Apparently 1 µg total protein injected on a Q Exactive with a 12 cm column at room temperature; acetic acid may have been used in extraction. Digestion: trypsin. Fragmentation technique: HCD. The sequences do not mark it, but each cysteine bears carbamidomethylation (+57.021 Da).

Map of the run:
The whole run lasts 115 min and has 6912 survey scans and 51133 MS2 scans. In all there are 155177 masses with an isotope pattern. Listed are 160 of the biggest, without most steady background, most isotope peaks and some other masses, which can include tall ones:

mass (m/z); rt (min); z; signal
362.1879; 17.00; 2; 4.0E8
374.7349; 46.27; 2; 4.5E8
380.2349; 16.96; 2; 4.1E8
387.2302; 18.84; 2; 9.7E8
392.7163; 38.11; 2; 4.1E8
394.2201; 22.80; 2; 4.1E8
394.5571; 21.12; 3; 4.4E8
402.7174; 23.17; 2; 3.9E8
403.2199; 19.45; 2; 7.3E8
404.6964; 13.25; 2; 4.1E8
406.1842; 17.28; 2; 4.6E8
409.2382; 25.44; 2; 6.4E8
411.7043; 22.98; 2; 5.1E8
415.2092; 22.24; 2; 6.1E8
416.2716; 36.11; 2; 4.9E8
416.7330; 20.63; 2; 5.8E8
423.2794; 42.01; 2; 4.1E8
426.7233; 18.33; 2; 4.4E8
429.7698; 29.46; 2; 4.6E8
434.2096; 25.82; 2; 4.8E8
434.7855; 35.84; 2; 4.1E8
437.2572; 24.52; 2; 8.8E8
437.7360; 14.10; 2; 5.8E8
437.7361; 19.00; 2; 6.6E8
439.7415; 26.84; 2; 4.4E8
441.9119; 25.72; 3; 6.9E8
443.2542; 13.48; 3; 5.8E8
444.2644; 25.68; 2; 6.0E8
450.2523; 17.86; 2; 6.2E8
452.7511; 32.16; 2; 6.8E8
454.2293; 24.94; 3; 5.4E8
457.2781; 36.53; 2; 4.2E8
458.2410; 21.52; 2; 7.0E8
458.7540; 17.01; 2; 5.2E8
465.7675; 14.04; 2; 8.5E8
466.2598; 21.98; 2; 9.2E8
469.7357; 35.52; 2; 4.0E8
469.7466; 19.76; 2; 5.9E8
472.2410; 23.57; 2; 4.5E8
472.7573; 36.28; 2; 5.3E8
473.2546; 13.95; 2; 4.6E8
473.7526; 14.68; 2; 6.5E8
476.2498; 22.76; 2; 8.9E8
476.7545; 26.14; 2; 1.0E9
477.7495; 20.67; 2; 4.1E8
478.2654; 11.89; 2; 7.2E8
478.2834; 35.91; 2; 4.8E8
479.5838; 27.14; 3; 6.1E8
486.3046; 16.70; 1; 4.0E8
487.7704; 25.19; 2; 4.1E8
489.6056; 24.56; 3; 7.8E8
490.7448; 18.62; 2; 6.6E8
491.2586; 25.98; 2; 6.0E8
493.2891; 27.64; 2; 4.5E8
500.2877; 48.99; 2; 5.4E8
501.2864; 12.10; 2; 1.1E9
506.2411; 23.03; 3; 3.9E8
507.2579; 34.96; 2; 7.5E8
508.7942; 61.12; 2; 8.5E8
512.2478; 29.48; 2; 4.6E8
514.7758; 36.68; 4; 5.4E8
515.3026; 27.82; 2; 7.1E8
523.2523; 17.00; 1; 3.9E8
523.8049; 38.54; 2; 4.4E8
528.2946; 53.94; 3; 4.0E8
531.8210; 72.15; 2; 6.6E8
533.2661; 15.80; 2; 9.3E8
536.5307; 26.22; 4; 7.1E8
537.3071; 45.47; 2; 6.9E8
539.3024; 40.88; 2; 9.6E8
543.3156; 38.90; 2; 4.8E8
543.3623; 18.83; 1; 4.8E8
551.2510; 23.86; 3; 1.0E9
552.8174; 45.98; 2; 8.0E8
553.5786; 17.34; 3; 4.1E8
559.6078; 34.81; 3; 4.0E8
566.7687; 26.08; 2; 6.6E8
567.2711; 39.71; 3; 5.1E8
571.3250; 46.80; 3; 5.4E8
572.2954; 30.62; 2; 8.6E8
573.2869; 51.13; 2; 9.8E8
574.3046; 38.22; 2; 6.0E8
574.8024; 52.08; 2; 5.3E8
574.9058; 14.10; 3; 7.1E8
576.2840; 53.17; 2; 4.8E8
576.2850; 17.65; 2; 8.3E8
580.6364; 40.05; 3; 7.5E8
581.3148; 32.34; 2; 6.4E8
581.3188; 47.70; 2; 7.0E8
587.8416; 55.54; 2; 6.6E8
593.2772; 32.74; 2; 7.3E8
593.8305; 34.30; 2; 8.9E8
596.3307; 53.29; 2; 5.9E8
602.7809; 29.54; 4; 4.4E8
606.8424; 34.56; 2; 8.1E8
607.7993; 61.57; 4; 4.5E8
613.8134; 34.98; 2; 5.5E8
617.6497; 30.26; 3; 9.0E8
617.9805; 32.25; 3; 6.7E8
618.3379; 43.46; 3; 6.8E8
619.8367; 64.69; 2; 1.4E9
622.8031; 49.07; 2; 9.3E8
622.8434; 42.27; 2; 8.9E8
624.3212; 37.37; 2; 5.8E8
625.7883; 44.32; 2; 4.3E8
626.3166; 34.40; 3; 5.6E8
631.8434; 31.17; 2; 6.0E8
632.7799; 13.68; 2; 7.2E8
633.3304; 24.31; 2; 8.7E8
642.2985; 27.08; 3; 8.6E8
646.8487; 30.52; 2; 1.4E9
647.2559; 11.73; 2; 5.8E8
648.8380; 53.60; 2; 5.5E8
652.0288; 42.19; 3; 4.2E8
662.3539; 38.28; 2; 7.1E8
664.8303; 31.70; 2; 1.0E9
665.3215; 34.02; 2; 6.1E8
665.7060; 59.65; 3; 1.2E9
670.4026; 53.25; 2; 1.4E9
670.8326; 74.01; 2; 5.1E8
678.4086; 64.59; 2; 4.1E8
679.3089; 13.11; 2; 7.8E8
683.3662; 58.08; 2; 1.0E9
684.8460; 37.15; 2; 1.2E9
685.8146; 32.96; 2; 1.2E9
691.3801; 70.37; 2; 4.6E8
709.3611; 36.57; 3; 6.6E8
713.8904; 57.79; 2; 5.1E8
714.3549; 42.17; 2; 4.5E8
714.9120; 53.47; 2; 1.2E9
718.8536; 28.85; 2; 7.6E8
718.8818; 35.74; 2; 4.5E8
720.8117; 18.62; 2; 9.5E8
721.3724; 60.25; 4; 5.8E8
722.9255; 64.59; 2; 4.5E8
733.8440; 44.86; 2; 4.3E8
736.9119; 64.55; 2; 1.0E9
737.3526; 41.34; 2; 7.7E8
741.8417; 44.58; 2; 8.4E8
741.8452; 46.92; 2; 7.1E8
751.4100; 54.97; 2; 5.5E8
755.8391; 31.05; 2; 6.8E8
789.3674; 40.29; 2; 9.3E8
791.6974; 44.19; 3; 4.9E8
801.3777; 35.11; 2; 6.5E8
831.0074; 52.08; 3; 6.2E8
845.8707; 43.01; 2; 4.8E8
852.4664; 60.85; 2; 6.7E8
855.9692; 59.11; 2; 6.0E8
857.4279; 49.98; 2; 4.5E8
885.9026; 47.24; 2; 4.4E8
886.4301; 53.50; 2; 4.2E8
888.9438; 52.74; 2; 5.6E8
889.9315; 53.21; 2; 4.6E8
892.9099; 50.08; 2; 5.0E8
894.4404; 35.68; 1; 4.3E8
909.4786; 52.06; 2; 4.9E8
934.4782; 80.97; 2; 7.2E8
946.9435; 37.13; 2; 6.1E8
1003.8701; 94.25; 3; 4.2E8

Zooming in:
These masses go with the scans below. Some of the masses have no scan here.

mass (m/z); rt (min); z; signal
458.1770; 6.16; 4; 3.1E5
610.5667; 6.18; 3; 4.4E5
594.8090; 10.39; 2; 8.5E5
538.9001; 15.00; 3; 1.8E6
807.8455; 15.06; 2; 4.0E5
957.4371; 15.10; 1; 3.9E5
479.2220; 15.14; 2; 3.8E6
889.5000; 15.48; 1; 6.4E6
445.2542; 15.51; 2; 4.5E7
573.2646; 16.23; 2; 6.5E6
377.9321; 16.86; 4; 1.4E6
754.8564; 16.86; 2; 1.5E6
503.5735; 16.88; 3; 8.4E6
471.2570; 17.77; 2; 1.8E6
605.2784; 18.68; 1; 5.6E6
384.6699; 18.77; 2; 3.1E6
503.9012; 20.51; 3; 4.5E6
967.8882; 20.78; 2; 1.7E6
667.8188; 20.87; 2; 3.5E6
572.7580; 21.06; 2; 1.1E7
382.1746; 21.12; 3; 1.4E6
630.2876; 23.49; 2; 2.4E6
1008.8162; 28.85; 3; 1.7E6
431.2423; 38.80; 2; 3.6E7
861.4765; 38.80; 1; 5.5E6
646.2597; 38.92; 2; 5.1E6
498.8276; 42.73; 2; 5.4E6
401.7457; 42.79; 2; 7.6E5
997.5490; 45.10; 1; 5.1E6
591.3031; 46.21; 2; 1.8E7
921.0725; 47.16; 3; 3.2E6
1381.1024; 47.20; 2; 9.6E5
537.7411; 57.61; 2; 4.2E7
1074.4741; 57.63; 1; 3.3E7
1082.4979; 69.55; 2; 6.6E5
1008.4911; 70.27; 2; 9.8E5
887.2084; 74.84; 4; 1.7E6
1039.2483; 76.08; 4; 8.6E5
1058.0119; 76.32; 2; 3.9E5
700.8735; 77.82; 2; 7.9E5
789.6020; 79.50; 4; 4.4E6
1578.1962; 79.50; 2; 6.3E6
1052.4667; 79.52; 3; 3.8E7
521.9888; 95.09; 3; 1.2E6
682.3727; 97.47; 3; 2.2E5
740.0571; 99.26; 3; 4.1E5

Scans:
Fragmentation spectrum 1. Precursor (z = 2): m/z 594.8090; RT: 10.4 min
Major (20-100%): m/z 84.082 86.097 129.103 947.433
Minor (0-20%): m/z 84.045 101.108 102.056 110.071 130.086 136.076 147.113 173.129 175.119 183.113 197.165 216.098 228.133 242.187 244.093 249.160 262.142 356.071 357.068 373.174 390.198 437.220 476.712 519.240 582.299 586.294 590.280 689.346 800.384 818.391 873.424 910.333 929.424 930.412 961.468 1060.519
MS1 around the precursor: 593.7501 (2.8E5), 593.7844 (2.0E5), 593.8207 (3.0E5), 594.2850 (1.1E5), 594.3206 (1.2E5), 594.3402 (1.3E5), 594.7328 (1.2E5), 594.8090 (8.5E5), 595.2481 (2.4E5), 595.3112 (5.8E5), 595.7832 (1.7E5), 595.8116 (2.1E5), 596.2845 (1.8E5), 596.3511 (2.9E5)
Explained peaks: 147.113 y(1) | 262.142 y(2) | 390.198 y(3) | 519.240 y(4) | 590.280 y(5) | 689.346 y(6) | 818.391 y(7) | 947.433 y(8) | 1060.519 y(9) | 242.187 b(2) | 129.103 y(1)-H2O | 130.086 y(1)-NH3 | 373.174 y(3)-NH3 | 800.384 y(7)-H2O | 929.424 y(8)-H2O | 930.412 y(8)-NH3 | 101.108 a(1) | 586.294 precursor-NH3++ | 84.045 imm(E-H2O) | 84.082 imm(K-NH3) | 86.097 imm(L/I) | 102.056 imm(E)
Candidate: KIEEVAEQDK [0.99]

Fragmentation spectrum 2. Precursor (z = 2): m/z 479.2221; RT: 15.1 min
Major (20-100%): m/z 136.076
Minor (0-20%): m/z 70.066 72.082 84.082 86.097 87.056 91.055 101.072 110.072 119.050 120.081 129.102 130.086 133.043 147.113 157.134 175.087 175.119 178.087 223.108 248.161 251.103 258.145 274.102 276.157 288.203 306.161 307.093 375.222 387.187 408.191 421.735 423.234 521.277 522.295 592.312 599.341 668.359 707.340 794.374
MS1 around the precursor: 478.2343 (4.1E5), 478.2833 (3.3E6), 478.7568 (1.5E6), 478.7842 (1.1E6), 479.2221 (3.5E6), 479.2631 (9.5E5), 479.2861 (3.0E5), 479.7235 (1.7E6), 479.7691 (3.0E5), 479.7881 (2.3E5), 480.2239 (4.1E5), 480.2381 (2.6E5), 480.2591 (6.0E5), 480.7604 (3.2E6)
Explained peaks: 147.113 y(1) | 248.161 y(2) | 408.191 y(3) | 521.277 y(4) | 592.312 y(5) | 707.340 y(6) | 794.374 y(7) | 251.103 b(2) | 129.102 y(1)-H2O | 130.086 y(1)-NH3 | 223.108 a(2) | 274.102 int SDA | 387.187 int SDAL | 84.082 imm(K-NH3) | 86.097 imm(L/I) | 133.043 imm(C(cam)) | 136.076 imm(Y)
Candidate: YSDALCTK [0.99]

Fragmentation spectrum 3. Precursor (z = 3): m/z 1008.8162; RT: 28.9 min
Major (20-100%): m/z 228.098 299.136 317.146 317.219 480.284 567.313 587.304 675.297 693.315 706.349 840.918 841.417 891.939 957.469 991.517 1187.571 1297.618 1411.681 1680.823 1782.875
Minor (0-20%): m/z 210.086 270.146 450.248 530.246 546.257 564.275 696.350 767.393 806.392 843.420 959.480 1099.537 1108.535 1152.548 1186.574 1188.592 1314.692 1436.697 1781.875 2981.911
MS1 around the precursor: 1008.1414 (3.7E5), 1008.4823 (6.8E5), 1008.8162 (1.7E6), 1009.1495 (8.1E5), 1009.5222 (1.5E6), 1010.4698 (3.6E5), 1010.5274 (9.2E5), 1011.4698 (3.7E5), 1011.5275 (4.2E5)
Explained peaks: 450.248 y(3) | 587.304 y(4) | 843.420 y(6) | 1099.537 y(8) | 1186.574 y(9) | 1411.681 y(11) | 706.349 y(11)++ | 1680.823 y(14) | 840.918 y(14)++ | 1781.875 y(15) | 317.146 b(4) | 1297.618 y(10)-NH3 | 228.098 b(3)-H2O | 299.136 b(4)-H2O | 270.146 int ATP | 841.417 y(14)++ 13C | 1187.571 y(9) 13C | 1782.875 y(15) 13C
Candidate: ASSAIGYASSSSTATPATPQSQQQQHFQR at M+2 [0.90]

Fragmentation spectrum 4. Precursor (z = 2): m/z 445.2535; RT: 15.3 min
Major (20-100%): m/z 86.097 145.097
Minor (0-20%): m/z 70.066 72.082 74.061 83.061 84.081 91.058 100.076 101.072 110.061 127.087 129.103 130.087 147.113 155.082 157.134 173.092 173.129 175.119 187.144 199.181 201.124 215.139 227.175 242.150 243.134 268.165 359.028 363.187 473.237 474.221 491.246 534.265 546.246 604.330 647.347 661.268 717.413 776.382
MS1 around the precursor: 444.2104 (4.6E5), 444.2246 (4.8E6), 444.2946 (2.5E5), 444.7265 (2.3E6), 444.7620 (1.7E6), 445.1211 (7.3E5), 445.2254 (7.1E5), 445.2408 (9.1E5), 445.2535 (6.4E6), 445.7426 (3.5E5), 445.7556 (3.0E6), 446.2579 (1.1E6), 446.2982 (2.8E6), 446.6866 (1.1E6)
Explained peaks: 147.113 y(1) | 363.187 y(3) | 491.246 y(4) | 604.330 y(5) | 717.413 y(6) | 173.092 b(2) | 129.103 y(1)-H2O | 130.087 y(1)-NH3 | 473.237 y(4)-H2O | 474.221 y(4)-NH3 | 155.082 b(2)-H2O | 268.165 b(3)-H2O | 145.097 a(2) | 187.144 int TL-CO | 199.181 int LL-CO | 215.139 int TL | 227.175 int LL | 242.150 int LQ | 74.061 imm(T) | 84.081 imm(K-NH3) | 86.097 imm(L/I) | 101.072 imm(Q)
Candidate: ATLLQSEK [0.99]

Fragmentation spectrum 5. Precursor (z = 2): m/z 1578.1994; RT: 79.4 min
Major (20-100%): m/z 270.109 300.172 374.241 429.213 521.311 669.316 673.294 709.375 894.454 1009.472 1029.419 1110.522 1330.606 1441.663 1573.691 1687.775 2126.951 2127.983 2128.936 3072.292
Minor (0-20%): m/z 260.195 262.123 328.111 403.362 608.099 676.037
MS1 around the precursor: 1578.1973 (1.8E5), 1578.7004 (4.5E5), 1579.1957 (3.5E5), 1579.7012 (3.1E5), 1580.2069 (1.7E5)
Explained peaks: 260.195 y(2) | 374.241 y(3) | 521.311 y(4) | 709.375 y(6) | 894.454 y(8) | 1009.472 y(9) | 1110.522 y(10) | 1330.606 y(12) | 1573.691 y(14) | 2126.951 y(19) | 300.172 b(2) | 429.213 b(3) | 673.294 b(5) | 1029.419 b(9) | 1441.663 y(13)-NH3 | 2128.936 b(19)-H2O | 270.109 int GPD
Candidate: LWEEDSGPDPDDLLDQGYTDGQGMFNLK [0.90]

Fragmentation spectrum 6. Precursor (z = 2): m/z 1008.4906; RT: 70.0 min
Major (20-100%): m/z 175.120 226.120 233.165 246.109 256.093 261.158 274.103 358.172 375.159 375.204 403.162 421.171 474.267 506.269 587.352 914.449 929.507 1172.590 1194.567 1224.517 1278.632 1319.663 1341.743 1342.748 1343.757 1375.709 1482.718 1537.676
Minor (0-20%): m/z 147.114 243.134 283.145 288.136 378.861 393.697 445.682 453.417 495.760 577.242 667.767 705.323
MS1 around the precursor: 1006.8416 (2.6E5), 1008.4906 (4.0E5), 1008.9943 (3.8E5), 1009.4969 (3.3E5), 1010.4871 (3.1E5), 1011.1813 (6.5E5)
Explained peaks: 147.114 y(1) | 261.158 y(2) | 375.204 y(3) | 474.267 y(4) | 587.352 y(5) | 1172.590 y(11) | 1319.663 y(12) | 1482.718 y(13) | 274.103 b(3) | 421.171 b(4) | 358.172 y(3)-NH3 | 256.093 b(3)-H2O | 403.162 b(4)-H2O | 246.109 a(3)
Candidate: DGTFIYFEDNAGVIVNNK [0.99]

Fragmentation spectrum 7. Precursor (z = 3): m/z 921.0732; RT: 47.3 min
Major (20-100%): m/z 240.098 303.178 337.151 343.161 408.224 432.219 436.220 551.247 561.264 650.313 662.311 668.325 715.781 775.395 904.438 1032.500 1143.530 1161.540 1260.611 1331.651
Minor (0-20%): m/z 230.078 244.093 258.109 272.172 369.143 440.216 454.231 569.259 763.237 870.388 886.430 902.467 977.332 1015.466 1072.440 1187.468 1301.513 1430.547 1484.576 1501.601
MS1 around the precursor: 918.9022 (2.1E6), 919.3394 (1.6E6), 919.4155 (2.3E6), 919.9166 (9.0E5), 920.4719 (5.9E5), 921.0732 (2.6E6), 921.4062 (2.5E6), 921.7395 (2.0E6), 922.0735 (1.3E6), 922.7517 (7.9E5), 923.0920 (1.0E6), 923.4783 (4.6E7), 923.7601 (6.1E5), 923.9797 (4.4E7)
Explained peaks: 303.178 y(2) | 432.219 y(3) | 561.264 y(4) | 662.311 y(5) | 775.395 y(6) | 904.438 y(7) | 1032.500 y(8) | 1161.540 y(9) | 1260.611 y(10) | 1331.651 y(11) | 454.231 b(4) | 569.259 b(5) | 668.325 b(6) | 870.388 b(8) | 1072.440 b(10) | 1187.468 b(11) | 1301.513 b(12) | 1430.547 b(13) | 1501.601 b(14) | 886.430 y(7)-H2O | 1015.466 y(8)-NH3 | 1143.530 y(9)-H2O | 337.151 b(3)-H2O | 436.220 b(4)-H2O | 551.247 b(5)-H2O | 650.313 b(6)-H2O | 1484.576 b(14)-NH3 | 230.078 int DN | 240.098 int EQ-H2O | 244.093 int NE | 258.109 int EQ | 343.161 int QVD | 440.216 int PQVD
Candidate: EPQVDVSDDSDNEAVEQELTEEQR [0.99]

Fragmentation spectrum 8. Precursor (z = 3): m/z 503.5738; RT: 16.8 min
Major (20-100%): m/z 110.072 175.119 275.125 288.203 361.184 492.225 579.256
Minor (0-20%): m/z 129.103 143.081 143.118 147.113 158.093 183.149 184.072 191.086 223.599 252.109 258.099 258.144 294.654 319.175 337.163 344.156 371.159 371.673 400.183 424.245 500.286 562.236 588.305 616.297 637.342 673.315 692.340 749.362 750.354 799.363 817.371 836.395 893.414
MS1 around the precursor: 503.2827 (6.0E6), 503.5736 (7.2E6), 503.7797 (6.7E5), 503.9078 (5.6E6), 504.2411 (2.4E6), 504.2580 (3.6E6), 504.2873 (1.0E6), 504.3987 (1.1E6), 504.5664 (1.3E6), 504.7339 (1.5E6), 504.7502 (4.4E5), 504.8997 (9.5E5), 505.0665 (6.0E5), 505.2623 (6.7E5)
Explained peaks: 175.119 y(1) | 361.184 y(3) | 492.225 y(4) | 579.256 y(5) | 692.340 y(6) | 749.362 y(7) | 836.395 y(8) | 893.414 y(9) | 275.125 b(2) | 223.599 b(4)++ | 252.109 b(5)++ | 616.297 b(6) | 673.315 b(7) | 337.163 b(7)++ | 817.371 b(9) | 158.093 y(1)-NH3 | 344.156 y(3)-NH3 | 371.159 b(3)-H2O | 371.673 b(8)-H2O++ | 799.363 b(9)-H2O | 400.183 b(9)-H2O++ | 588.305 a(6) | 258.144 int IGS | 110.072 imm(H)
Candidate: HHNGGIGSGISMGER [0.99]

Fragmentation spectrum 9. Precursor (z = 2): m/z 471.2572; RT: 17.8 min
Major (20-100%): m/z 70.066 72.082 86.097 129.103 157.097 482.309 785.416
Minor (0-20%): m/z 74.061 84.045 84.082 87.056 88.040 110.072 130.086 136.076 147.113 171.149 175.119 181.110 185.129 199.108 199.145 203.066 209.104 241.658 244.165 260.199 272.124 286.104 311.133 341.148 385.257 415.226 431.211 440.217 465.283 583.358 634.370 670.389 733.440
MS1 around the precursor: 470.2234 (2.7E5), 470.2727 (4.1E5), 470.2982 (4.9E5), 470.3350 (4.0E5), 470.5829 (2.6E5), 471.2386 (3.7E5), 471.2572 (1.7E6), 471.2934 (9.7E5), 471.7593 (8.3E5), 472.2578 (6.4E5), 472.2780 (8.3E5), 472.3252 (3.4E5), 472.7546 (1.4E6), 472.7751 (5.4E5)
Explained peaks: 175.119 y(1) | 385.257 y(3) | 482.309 y(4) | 241.658 y(4)++ | 583.358 y(5) | 670.389 y(6) | 785.416 y(7) | 157.097 b(2) | 272.124 b(3) | 465.283 y(4)-NH3 | 341.148 b(4)-H2O | 129.103 a(2) | 199.108 int TP | 203.066 int DS | 70.066 imm(P) | 72.082 imm(V) | 74.061 imm(T) | 86.097 imm(L/I) | 88.040 imm(D)
Candidate: GVDSTPPLR [0.99]

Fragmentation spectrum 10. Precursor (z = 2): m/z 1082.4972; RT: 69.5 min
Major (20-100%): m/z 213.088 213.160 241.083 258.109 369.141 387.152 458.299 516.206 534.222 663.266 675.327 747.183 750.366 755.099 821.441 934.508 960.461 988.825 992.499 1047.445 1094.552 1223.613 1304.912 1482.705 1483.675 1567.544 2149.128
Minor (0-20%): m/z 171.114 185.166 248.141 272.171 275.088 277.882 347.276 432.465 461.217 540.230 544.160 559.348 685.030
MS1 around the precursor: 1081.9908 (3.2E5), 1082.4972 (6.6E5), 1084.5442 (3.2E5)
Explained peaks: 821.441 y(7) | 934.508 y(8) | 1094.552 y(9) | 1482.705 y(12) | 387.152 b(3) | 534.222 b(4) | 241.083 b(2)-H2O | 369.141 b(3)-H2O | 516.206 b(4)-H2O | 663.266 b(5)-H2O
Candidate: EEQFFMEQCLPDYSLVK at M+1 [0.85]

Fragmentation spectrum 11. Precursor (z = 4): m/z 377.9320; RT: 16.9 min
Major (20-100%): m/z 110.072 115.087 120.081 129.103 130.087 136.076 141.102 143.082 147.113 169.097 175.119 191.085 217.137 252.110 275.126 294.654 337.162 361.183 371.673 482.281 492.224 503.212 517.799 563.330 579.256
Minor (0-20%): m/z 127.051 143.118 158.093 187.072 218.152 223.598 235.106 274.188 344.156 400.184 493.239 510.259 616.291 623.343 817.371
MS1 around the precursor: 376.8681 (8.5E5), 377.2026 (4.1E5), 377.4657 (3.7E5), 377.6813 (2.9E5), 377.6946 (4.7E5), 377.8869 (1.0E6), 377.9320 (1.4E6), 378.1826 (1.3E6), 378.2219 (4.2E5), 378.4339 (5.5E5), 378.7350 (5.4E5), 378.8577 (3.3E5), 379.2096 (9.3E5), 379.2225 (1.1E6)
The same neutral mass as scan 8, at another charge and at about the same time. Recurring here: scan 8's b(5)++, b(6), b(7)++, b(9), y(1), y(3), y(4) and y(5).
Explained peaks: 175.119 y(1) | 361.183 y(3) | 492.224 y(4) | 579.256 y(5) | 275.126 b(2) | 223.598 b(4)++ | 503.212 b(5) | 252.110 b(5)++ | 616.291 b(6) | 337.162 b(7)++ | 817.371 b(9) | 158.093 y(1)-NH3 | 344.156 y(3)-NH3 | 371.673 b(8)-H2O++ | 400.184 b(9)-H2O++ | 187.072 int GE | 110.072 imm(H)
Candidate: HHNGGIGSGISMGER [0.99]

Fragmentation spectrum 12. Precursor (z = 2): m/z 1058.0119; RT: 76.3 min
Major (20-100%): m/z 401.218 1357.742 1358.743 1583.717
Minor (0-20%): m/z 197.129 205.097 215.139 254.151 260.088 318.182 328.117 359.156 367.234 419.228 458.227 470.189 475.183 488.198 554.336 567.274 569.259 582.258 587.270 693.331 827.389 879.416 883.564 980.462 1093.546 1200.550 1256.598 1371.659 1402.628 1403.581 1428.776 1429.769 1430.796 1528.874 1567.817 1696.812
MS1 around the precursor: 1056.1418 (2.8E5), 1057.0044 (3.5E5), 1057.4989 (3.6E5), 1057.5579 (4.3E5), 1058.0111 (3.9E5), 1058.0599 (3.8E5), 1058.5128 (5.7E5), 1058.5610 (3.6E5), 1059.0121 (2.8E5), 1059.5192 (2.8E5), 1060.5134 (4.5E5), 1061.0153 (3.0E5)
Explained peaks: 693.331 y(6) | 879.416 y(7) | 980.462 y(8) | 1093.546 y(9) | 1256.598 y(10) | 1371.659 y(11) | 1583.717 y(13) | 1696.812 y(14) | 205.097 b(2) | 318.182 b(3) | 419.228 b(4) | 401.218 b(4)-H2O | 197.129 int IT-H2O | 215.139 int IT | 328.117 int PDD
Candidate: FGITIPDDYITWGYSPNR [0.99]

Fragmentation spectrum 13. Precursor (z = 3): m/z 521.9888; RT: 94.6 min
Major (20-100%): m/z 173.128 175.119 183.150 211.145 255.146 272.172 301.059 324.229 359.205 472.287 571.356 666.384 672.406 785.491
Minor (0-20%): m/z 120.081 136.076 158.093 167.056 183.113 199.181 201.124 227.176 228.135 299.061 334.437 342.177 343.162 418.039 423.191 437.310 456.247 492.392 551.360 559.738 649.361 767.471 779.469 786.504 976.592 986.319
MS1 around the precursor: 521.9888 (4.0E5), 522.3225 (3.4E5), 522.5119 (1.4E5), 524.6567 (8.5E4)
Explained peaks: 175.119 y(1) | 272.172 y(2) | 359.205 y(3) | 472.287 y(4) | 571.356 y(5) | 672.406 y(6) | 785.491 y(7) | 211.145 b(2) | 324.229 b(3) | 437.310 b(4) | 551.360 b(5) | 666.384 b(6) | 779.469 b(7) | 158.093 y(1)-NH3 | 255.146 y(2)-NH3 | 342.177 y(3)-NH3 | 228.135 y(4)-NH3++ | 767.471 y(7)-H2O | 649.361 b(6)-NH3 | 183.150 a(2) | 173.128 int TV-CO | 183.113 int TV-H2O | 199.181 int LL-CO | 201.124 int TV | 227.176 int LL | 343.162 int LND | 456.247 int LLND
Candidate: PLLLNDLLTVLSPR [0.99]

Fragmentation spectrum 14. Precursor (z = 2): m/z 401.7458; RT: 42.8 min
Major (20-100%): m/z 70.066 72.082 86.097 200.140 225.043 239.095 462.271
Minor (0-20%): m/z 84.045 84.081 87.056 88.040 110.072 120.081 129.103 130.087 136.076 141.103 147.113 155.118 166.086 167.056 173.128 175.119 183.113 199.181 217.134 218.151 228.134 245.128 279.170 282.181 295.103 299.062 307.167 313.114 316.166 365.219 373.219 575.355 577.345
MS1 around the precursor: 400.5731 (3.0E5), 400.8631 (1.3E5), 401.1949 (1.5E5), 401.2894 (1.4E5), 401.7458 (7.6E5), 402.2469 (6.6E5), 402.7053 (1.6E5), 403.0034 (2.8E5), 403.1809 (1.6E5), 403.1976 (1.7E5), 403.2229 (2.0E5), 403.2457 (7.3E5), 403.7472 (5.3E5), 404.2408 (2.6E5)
Explained peaks: 147.113 y(1) | 218.151 y(2) | 365.219 y(3) | 462.271 y(4) | 575.355 y(5) | 228.134 b(2) | 129.103 y(1)-H2O | 130.087 y(1)-NH3 | 87.056 a(1) | 200.140 a(2) | 217.134 int PF-CO | 245.128 int PF | 316.166 int PFA | 70.066 imm(P) | 84.081 imm(K-NH3) | 86.097 imm(L/I) | 120.081 imm(F)
Candidate: NLIPFAK [0.99]

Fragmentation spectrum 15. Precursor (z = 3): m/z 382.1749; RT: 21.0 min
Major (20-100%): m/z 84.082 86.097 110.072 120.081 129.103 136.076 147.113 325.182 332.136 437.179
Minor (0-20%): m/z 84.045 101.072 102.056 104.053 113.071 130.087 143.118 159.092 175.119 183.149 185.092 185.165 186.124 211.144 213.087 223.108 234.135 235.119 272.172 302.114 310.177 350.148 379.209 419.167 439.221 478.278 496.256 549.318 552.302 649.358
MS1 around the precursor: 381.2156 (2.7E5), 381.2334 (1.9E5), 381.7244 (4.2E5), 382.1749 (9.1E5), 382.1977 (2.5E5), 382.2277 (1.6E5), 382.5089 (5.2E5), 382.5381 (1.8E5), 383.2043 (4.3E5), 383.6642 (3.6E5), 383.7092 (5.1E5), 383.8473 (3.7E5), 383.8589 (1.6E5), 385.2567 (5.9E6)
Explained peaks: 147.113 y(1) | 310.177 y(2) | 496.256 y(3) | 235.119 b(2) | 350.148 b(3) | 437.179 b(4) | 129.103 y(1)-H2O | 130.087 y(1)-NH3 | 332.136 b(3)-H2O | 419.167 b(4)-H2O | 84.082 imm(K-NH3) | 110.072 imm(H) | 136.076 imm(Y) | 159.092 imm(W)
Candidate: HPDSPDWYK [0.99]

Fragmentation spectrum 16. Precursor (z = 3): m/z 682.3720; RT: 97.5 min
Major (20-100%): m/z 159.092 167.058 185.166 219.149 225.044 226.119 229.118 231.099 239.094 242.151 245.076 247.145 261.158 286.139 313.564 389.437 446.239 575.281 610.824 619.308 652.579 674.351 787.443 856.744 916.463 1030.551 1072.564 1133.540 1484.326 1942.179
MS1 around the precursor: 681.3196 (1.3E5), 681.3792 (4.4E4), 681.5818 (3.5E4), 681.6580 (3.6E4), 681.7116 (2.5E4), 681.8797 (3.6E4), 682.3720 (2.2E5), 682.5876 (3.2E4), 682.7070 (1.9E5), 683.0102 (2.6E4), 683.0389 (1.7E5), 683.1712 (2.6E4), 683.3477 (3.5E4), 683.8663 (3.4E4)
Explained peaks: 261.158 y(2) | 446.239 y(4) | 575.281 y(5) | 674.351 y(6) | 787.443 y(7) | 916.463 y(8) | 1072.564 y(10) | 247.145 b(2) | 619.308 b(6) | 1030.551 b(10) | 219.149 a(2) | 229.118 int DI | 242.151 int IQ | 286.139 int GDI
Candidate: VFSGDIIQLGVEIVENANK [0.99]

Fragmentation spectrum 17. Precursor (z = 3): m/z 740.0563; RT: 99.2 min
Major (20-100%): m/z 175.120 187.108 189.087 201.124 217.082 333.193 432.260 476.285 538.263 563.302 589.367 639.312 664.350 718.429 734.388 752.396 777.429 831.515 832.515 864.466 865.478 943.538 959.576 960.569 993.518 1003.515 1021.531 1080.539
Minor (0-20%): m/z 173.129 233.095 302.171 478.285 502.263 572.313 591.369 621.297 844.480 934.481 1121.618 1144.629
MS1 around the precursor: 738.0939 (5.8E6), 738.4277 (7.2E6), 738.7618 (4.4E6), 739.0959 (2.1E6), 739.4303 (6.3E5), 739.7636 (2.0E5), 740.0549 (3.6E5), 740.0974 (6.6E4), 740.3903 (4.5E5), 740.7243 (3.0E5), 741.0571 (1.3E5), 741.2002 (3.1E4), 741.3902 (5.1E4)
Explained peaks: 333.193 y(2) | 432.260 y(3) | 563.302 y(4) | 664.350 y(5) | 777.429 y(6) | 864.466 y(7) | 993.518 y(8) | 1080.539 y(9) | 538.263 b(5) | 639.312 b(6) | 752.396 b(7) | 865.478 b(8) | 621.297 b(6)-H2O | 1021.531 b(10)-H2O | 173.129 int IS-CO | 187.108 int SV | 189.087 int SE-CO | 201.124 int IS | 217.082 int SE | 233.095 int TM | 302.171 int SLT
Candidate: TADLHTLISSVSESLTMVWK [0.99]

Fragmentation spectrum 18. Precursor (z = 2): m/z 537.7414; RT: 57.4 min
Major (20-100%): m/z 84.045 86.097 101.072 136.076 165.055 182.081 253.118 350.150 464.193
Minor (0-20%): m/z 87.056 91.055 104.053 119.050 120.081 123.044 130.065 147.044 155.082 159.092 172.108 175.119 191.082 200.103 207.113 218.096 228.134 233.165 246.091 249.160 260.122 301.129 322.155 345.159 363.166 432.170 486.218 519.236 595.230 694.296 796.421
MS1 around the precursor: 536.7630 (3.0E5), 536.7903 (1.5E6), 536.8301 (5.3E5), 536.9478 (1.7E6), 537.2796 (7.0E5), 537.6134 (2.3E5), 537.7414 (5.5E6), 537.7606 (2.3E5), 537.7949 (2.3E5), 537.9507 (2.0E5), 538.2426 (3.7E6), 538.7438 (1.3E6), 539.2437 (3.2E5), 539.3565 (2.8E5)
Explained peaks: 182.081 y(1) | 253.118 y(2) | 350.150 b(2) | 464.193 b(3) | 595.230 b(4) | 694.296 b(5) | 363.166 y(3)-H2O | 322.155 a(2) | 172.108 int QA-CO | 200.103 int QA | 218.096 int NM-CO | 228.134 int VQ | 246.091 int NM | 301.129 int WN | 345.159 int NMV | 432.170 int WNM | 84.045 imm(Q-NH3) | 87.056 imm(N) | 101.072 imm(Q) | 104.053 imm(M) | 136.076 imm(Y) | 159.092 imm(W)
Candidate: YWNMVQAY [0.99]

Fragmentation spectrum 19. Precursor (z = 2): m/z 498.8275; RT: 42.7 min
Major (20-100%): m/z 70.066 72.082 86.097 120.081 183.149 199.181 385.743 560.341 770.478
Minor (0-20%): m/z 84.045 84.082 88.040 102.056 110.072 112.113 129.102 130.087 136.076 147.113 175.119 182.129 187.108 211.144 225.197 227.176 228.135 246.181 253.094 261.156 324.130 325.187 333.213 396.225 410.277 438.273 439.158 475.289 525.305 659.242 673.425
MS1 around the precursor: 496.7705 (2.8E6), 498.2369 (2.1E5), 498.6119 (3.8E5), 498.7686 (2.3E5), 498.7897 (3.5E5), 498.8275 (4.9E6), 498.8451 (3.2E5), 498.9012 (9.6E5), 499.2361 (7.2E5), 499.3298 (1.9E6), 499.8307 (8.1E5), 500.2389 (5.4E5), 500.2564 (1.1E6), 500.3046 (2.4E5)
Explained peaks: 147.113 y(1) | 246.181 y(2) | 333.213 y(3) | 560.341 y(6) | 673.425 y(7) | 770.478 y(8) | 385.743 y(8)++ | 227.176 b(2) | 129.102 y(1)-H2O | 130.087 y(1)-NH3 | 199.181 a(2) | 183.149 int IP-CO | 187.108 int SV | 211.144 int IP | 228.135 int IGG | 325.187 int PIGG | 438.273 int PIGGI | 525.305 int PIGGIS | 70.066 imm(P) | 72.082 imm(V) | 84.082 imm(K-NH3) | 86.097 imm(L/I)
Candidate: IIPIGGISVK [0.99]

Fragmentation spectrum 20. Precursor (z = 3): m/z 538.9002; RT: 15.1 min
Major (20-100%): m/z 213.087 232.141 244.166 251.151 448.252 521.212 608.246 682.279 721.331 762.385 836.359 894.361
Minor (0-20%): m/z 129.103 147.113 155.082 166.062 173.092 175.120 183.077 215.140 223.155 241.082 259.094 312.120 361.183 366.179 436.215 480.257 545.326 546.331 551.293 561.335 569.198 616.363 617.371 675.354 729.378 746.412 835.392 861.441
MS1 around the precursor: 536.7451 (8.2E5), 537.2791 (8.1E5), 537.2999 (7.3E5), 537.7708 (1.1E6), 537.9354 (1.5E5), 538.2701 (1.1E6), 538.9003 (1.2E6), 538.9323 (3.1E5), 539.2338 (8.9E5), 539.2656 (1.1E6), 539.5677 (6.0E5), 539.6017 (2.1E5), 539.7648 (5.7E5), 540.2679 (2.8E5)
Explained peaks: 175.120 y(1) | 232.141 y(2) | 361.183 y(3) | 521.212 y(4) | 608.246 y(5) | 721.331 y(6) | 836.359 y(7) | 251.151 b(2) | 366.179 b(3) | 682.279 b(6) | 894.361 b(8) | 223.155 a(2) | 213.087 int DP
Candidate: IHDNSDPDLSCEGR [0.99]

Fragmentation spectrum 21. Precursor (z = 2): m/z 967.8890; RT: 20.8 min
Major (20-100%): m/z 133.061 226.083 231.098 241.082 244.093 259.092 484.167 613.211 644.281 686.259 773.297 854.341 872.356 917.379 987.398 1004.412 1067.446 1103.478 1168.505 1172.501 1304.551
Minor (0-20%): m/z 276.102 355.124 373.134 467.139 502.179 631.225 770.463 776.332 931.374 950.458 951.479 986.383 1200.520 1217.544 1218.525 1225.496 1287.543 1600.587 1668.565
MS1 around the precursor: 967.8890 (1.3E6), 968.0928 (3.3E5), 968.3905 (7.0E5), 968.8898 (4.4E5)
Explained peaks: 133.061 y(1) | 644.281 y(6) | 917.379 y(9) | 1004.412 y(10) | 1103.478 y(11) | 1304.551 y(13) | 259.092 b(2) | 502.179 b(4) | 631.225 b(5) | 931.374 b(8) | 1287.543 y(13)-NH3 | 241.082 b(2)-H2O | 484.167 b(4)-H2O | 613.211 b(5)-H2O | 231.098 a(2) | 226.083 int EN-H2O | 244.093 int EN | 276.102 int GMS | 355.124 int EEN-H2O | 373.134 int EEN
Candidate: EEENESNVSGSEHGMSVN [0.95]

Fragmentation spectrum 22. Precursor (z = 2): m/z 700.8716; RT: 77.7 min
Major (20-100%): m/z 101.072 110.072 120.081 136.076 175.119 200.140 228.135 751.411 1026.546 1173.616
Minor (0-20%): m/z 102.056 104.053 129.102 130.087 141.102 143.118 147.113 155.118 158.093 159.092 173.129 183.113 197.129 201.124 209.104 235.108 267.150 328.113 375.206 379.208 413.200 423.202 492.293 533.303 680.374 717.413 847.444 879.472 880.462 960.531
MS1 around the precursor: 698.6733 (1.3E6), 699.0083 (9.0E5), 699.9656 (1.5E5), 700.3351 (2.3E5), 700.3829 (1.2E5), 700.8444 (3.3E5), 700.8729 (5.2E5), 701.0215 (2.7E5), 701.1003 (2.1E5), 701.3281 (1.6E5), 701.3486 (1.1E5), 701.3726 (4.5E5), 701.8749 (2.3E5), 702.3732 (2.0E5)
Explained peaks: 175.119 y(1) | 533.303 y(5) | 680.374 y(6) | 751.411 y(7) | 879.472 y(8) | 1026.546 y(9) | 1173.616 y(10) | 228.135 b(2) | 375.206 b(3) | 158.093 y(1)-NH3 | 200.140 a(2) | 173.129 int SL-CO | 183.113 int SL-H2O | 201.124 int SL | 235.108 int FS | 423.202 int FFQ | 101.072 imm(Q) | 120.081 imm(F)
Candidate: NIFFQAFSSLAR [0.99]

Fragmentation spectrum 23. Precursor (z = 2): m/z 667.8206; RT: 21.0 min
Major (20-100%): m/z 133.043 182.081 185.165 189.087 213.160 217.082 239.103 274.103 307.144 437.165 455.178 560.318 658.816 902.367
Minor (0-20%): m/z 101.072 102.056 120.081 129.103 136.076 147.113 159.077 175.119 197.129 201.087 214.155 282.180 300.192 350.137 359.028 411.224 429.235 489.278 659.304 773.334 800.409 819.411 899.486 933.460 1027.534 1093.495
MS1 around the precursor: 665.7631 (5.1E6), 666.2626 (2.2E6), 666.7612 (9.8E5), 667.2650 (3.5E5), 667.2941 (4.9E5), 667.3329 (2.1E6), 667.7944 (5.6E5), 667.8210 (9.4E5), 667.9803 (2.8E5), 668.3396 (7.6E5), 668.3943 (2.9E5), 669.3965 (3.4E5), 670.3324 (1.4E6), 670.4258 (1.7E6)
Explained peaks: 175.119 y(1) | 489.278 y(5) | 560.318 y(6) | 819.411 y(8) | 933.460 y(9) | 1093.495 y(10) | 101.072 a(1) | 214.155 a(2) | 658.816 precursor-H2O++ | 659.304 precursor-NH3++ | 133.043 imm(C(cam))
Candidate: QLCNCVAGTGVR [0.99]

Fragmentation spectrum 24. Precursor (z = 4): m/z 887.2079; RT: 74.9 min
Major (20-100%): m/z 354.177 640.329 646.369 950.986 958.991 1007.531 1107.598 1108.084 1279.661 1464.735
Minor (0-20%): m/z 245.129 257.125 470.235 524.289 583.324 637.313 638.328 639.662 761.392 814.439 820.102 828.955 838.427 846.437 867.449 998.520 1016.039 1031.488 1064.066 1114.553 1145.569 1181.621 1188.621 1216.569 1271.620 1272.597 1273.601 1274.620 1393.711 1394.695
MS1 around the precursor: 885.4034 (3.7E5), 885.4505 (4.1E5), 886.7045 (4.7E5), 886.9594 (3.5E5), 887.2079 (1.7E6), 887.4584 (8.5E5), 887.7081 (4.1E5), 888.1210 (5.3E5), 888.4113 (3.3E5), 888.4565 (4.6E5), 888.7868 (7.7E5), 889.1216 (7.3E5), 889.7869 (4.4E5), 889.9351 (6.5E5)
Explained peaks: 646.369 y(5) | 761.392 y(6) | 1279.661 y(11) | 1393.711 y(12) | 1464.735 y(13) | 846.437 y(15)++ | 958.991 y(17)++ | 639.662 y(17)+++ | 470.235 b(4) | 583.324 b(5) | 640.329 b(6) | 1031.488 b(9) | 1273.601 b(11) | 257.125 int QQ | 354.177 int PQQ | 638.328 int PQQVAN
Candidate: NVQQLGFEDIEIQIPQQVANPNAHVDPNIFR at M+2 [0.90]

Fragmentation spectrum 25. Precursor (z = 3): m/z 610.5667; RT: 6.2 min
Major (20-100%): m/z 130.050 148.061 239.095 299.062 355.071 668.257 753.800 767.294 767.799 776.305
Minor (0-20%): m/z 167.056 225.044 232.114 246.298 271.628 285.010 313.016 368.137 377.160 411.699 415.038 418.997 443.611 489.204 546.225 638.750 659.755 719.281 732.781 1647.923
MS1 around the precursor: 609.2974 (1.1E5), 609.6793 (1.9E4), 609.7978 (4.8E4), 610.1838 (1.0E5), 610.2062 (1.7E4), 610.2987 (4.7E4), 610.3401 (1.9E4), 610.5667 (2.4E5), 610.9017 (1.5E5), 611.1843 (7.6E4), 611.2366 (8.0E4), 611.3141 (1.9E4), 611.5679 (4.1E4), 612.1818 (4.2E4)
Explained peaks: 148.061 y(1) | 489.204 b(8)++ | 546.225 b(9)++ | 668.257 b(11)++ | 732.781 b(12)++ | 776.305 b(13)++ | 130.050 y(1)-H2O | 659.755 b(11)-NH3++ | 767.294 b(13)-H2O++ | 767.799 b(13)-H2O++ 13C
Candidate: GDQHQHHHNEDESME [0.90]

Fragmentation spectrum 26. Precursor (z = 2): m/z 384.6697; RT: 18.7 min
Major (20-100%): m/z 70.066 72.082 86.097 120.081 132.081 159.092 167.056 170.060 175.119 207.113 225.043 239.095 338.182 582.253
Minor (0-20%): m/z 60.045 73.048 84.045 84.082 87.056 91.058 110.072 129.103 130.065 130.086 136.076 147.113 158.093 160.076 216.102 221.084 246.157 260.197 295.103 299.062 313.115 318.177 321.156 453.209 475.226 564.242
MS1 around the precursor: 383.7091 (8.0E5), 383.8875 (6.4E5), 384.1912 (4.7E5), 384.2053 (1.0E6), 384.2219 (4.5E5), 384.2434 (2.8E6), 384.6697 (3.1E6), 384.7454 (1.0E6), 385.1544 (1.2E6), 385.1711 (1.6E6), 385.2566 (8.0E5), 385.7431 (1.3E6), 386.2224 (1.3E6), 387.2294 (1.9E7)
Explained peaks: no assignments
Candidate: none found

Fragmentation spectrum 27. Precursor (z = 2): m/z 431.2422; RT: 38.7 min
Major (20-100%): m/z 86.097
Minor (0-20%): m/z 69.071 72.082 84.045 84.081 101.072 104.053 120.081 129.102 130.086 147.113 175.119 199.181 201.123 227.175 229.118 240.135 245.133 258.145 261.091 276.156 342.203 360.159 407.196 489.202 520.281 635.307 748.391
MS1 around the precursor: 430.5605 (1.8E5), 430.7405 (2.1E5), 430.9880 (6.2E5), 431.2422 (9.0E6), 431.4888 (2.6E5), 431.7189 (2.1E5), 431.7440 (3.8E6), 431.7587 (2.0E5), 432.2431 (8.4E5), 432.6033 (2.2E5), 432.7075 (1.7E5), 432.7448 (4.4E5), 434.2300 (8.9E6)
Explained peaks: 147.113 y(1) | 276.156 y(2) | 407.196 y(3) | 520.281 y(4) | 635.307 y(5) | 748.391 y(6) | 227.175 b(2) | 342.203 b(3) | 129.102 y(1)-H2O | 130.086 y(1)-NH3 | 258.145 y(2)-H2O | 199.181 a(2) | 201.123 int LD-CO | 229.118 int LD | 245.133 int LM | 261.091 int ME | 360.159 int DLM | 489.202 int DLME | 84.045 imm(E-H2O) | 84.081 imm(K-NH3) | 86.097 imm(L/I) | 104.053 imm(M)
Candidate: ILDLMEK [0.99]

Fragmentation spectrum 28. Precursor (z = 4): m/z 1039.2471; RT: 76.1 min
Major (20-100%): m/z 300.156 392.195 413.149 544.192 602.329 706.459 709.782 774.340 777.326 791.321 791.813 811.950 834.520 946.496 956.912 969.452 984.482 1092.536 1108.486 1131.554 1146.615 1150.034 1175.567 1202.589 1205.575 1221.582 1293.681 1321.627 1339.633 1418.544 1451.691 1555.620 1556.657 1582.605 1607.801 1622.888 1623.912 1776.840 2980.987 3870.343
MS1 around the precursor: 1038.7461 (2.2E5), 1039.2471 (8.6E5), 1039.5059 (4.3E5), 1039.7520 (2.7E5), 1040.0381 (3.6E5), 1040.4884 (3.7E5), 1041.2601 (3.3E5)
Explained peaks: 706.459 y(6) | 834.520 y(8) | 1622.888 y(16) | 811.950 y(16)++ | 1418.544 b(12) | 709.782 b(12)++ | 791.321 b(13)++ | 946.496 y(19)-NH3++
Candidate: CDETHTPIDGYEYIVYEASQSAPVDGASYVGAPHVIIK at M+2 [0.55]

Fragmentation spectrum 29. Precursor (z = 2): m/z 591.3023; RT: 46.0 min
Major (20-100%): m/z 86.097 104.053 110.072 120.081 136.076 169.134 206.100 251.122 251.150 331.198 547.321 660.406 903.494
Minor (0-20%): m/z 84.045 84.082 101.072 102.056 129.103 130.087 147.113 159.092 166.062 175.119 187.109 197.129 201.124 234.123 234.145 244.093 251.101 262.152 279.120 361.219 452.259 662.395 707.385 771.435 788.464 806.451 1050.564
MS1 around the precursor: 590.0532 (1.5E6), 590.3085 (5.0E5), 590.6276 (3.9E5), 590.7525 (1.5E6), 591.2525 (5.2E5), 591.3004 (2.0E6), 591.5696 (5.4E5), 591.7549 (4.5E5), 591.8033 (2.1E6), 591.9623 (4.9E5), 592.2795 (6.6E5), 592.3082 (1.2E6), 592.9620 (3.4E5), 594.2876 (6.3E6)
Explained peaks: 175.119 y(1) | 262.152 y(2) | 361.219 y(3) | 547.321 y(5) | 660.406 y(6) | 788.464 y(7) | 903.494 y(8) | 1050.564 y(9) | 279.120 b(2) | 771.435 y(7)-NH3 | 251.122 a(2) | 187.109 int SV | 201.124 int LS | 244.093 int DQ | 84.045 imm(Q-NH3) | 86.097 imm(L/I) | 101.072 imm(Q) | 104.053 imm(M) | 120.081 imm(F)
Candidate: MFDQLSVVSR [0.99]

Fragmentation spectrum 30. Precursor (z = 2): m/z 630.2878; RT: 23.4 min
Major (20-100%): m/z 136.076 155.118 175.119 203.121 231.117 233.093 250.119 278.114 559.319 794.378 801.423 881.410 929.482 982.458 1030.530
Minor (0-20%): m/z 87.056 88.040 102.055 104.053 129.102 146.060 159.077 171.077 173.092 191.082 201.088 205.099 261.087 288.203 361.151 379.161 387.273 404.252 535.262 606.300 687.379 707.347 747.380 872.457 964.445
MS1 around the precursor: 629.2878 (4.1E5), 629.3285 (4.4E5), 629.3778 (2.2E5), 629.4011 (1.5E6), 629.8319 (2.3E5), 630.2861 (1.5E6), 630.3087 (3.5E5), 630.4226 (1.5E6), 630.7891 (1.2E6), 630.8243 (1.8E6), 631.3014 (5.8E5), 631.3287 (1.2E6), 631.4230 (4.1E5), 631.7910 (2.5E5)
Explained peaks: 175.119 y(1) | 535.262 y(4) | 606.300 y(5) | 707.347 y(6) | 794.378 y(7) | 881.410 y(8) | 982.458 y(9) | 278.114 b(2) | 379.161 b(3) | 964.445 y(9)-H2O | 261.087 b(2)-NH3 | 361.151 b(3)-H2O | 87.056 a(1) | 250.119 a(2) | 159.077 int AS | 173.092 int TA | 136.076 imm(Y)
Candidate: NYTSSTASWSR [0.99]

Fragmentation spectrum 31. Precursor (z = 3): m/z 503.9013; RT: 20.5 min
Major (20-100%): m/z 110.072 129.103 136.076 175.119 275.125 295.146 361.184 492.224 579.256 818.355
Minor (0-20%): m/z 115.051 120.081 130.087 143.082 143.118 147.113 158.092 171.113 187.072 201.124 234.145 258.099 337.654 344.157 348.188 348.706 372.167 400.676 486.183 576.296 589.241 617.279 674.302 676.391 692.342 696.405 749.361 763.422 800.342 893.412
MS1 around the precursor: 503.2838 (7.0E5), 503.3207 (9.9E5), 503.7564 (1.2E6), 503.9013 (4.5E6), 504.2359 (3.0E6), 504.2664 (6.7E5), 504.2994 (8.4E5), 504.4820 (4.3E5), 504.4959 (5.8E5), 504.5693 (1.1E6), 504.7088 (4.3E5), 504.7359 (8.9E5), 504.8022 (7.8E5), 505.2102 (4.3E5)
Compared with scan 8, the neutral mass is about 0.98 Da heavier. The peaks in common include scan 8's b(2), y(1), y(3), y(4), y(5), y(6), y(7) and y(9). Moved by the same mass, divided by the ion's charge: scan 8's b(6) to 617.279, b(7) to 674.302, b(7)++ to 337.654, b(9) to 818.355.
Explained peaks: 175.119 y(1) | 361.184 y(3) | 492.224 y(4) | 579.256 y(5) | 692.342 y(6) | 749.361 y(7) | 893.412 y(9) | 275.125 b(2) | 617.279 b(6) | 674.302 b(7) | 337.654 b(7)++ | 818.355 b(9) | 158.092 y(1)-NH3 | 344.157 y(3)-NH3 | 486.183 b(5)-H2O | 372.167 b(8)-H2O++ | 800.342 b(9)-H2O | 400.676 b(9)-H2O++ | 115.051 int GG | 143.118 int GI-CO | 171.113 int GI | 187.072 int GE | 201.124 int IS | 110.072 imm(H)
Candidate: HHN(deam)GGIGSGISMGER [0.95]

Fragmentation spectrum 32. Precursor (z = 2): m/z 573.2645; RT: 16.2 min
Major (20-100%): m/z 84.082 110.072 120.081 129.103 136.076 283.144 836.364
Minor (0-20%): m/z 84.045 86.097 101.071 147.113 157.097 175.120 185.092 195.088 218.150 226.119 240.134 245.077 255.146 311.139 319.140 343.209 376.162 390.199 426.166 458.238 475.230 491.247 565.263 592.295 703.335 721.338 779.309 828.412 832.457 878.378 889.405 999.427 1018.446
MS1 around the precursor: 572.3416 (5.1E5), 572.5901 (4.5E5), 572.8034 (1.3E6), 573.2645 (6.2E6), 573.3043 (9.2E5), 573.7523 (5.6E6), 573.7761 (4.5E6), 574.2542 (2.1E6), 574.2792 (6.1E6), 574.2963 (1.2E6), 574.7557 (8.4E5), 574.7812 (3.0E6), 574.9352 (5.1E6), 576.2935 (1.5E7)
Explained peaks: 147.113 y(1) | 218.150 y(2) | 390.199 y(4) | 226.119 b(2) | 283.144 b(3) | 129.103 y(1)-H2O | 101.071 a(1) | 255.146 a(3) | 84.045 imm(Q-NH3) | 84.082 imm(K-NH3)
Candidate: QPGSGGANSGDAK [0.90]

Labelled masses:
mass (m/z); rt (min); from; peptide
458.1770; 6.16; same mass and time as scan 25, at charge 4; GDQHQHHHNEDESME
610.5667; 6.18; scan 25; GDQHQHHHNEDESME
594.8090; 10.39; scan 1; KIEEVAEQDK
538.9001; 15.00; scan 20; IHDNSDPDLSCEGR
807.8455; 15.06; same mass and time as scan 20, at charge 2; IHDNSDPDLSCEGR
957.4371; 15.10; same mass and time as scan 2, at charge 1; YSDALCTK
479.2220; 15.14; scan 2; YSDALCTK
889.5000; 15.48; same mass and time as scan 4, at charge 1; ATLLQSEK
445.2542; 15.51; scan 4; ATLLQSEK
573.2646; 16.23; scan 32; QPGSGGANSGDAK
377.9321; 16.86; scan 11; HHNGGIGSGISMGER
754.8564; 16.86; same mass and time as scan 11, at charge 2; HHNGGIGSGISMGER
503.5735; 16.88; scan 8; HHNGGIGSGISMGER
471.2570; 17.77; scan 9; GVDSTPPLR
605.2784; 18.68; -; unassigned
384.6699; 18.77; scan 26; unassigned
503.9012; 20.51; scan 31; HHN(deam)GGIGSGISMGER
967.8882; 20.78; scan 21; EEENESNVSGSEHGMSVN
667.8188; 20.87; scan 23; QLCNCVAGTGVR
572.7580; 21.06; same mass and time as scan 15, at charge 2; HPDSPDWYK
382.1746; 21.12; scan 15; HPDSPDWYK
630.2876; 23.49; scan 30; NYTSSTASWSR
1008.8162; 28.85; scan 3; ASSAIGYASSSSTATPATPQSQQQQHFQR at M+2
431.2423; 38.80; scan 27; ILDLMEK
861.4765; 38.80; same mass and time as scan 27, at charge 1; ILDLMEK
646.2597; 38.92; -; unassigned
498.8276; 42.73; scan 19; IIPIGGISVK
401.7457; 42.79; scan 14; NLIPFAK
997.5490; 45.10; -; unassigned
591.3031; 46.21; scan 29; MFDQLSVVSR
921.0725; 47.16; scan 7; EPQVDVSDDSDNEAVEQELTEEQR
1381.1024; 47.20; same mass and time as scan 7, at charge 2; EPQVDVSDDSDNEAVEQELTEEQR
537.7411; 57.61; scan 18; YWNMVQAY
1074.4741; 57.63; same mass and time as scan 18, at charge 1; YWNMVQAY
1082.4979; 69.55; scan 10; EEQFFMEQCLPDYSLVK at M+1
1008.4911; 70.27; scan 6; DGTFIYFEDNAGVIVNNK
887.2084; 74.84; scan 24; NVQQLGFEDIEIQIPQQVANPNAHVDPNIFR at M+2
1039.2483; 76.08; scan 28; CDETHTPIDGYEYIVYEASQSAPVDGASYVGAPHVIIK at M+2 (uncertain)
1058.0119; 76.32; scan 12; FGITIPDDYITWGYSPNR
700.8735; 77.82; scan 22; NIFFQAFSSLAR
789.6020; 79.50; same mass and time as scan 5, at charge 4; LWEEDSGPDPDDLLDQGYTDGQGMFNLK
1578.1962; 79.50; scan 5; LWEEDSGPDPDDLLDQGYTDGQGMFNLK
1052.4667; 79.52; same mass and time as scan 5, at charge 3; LWEEDSGPDPDDLLDQGYTDGQGMFNLK
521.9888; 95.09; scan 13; PLLLNDLLTVLSPR
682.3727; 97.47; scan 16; VFSGDIIQLGVEIVENANK
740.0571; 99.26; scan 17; TADLHTLISSVSESLTMVWK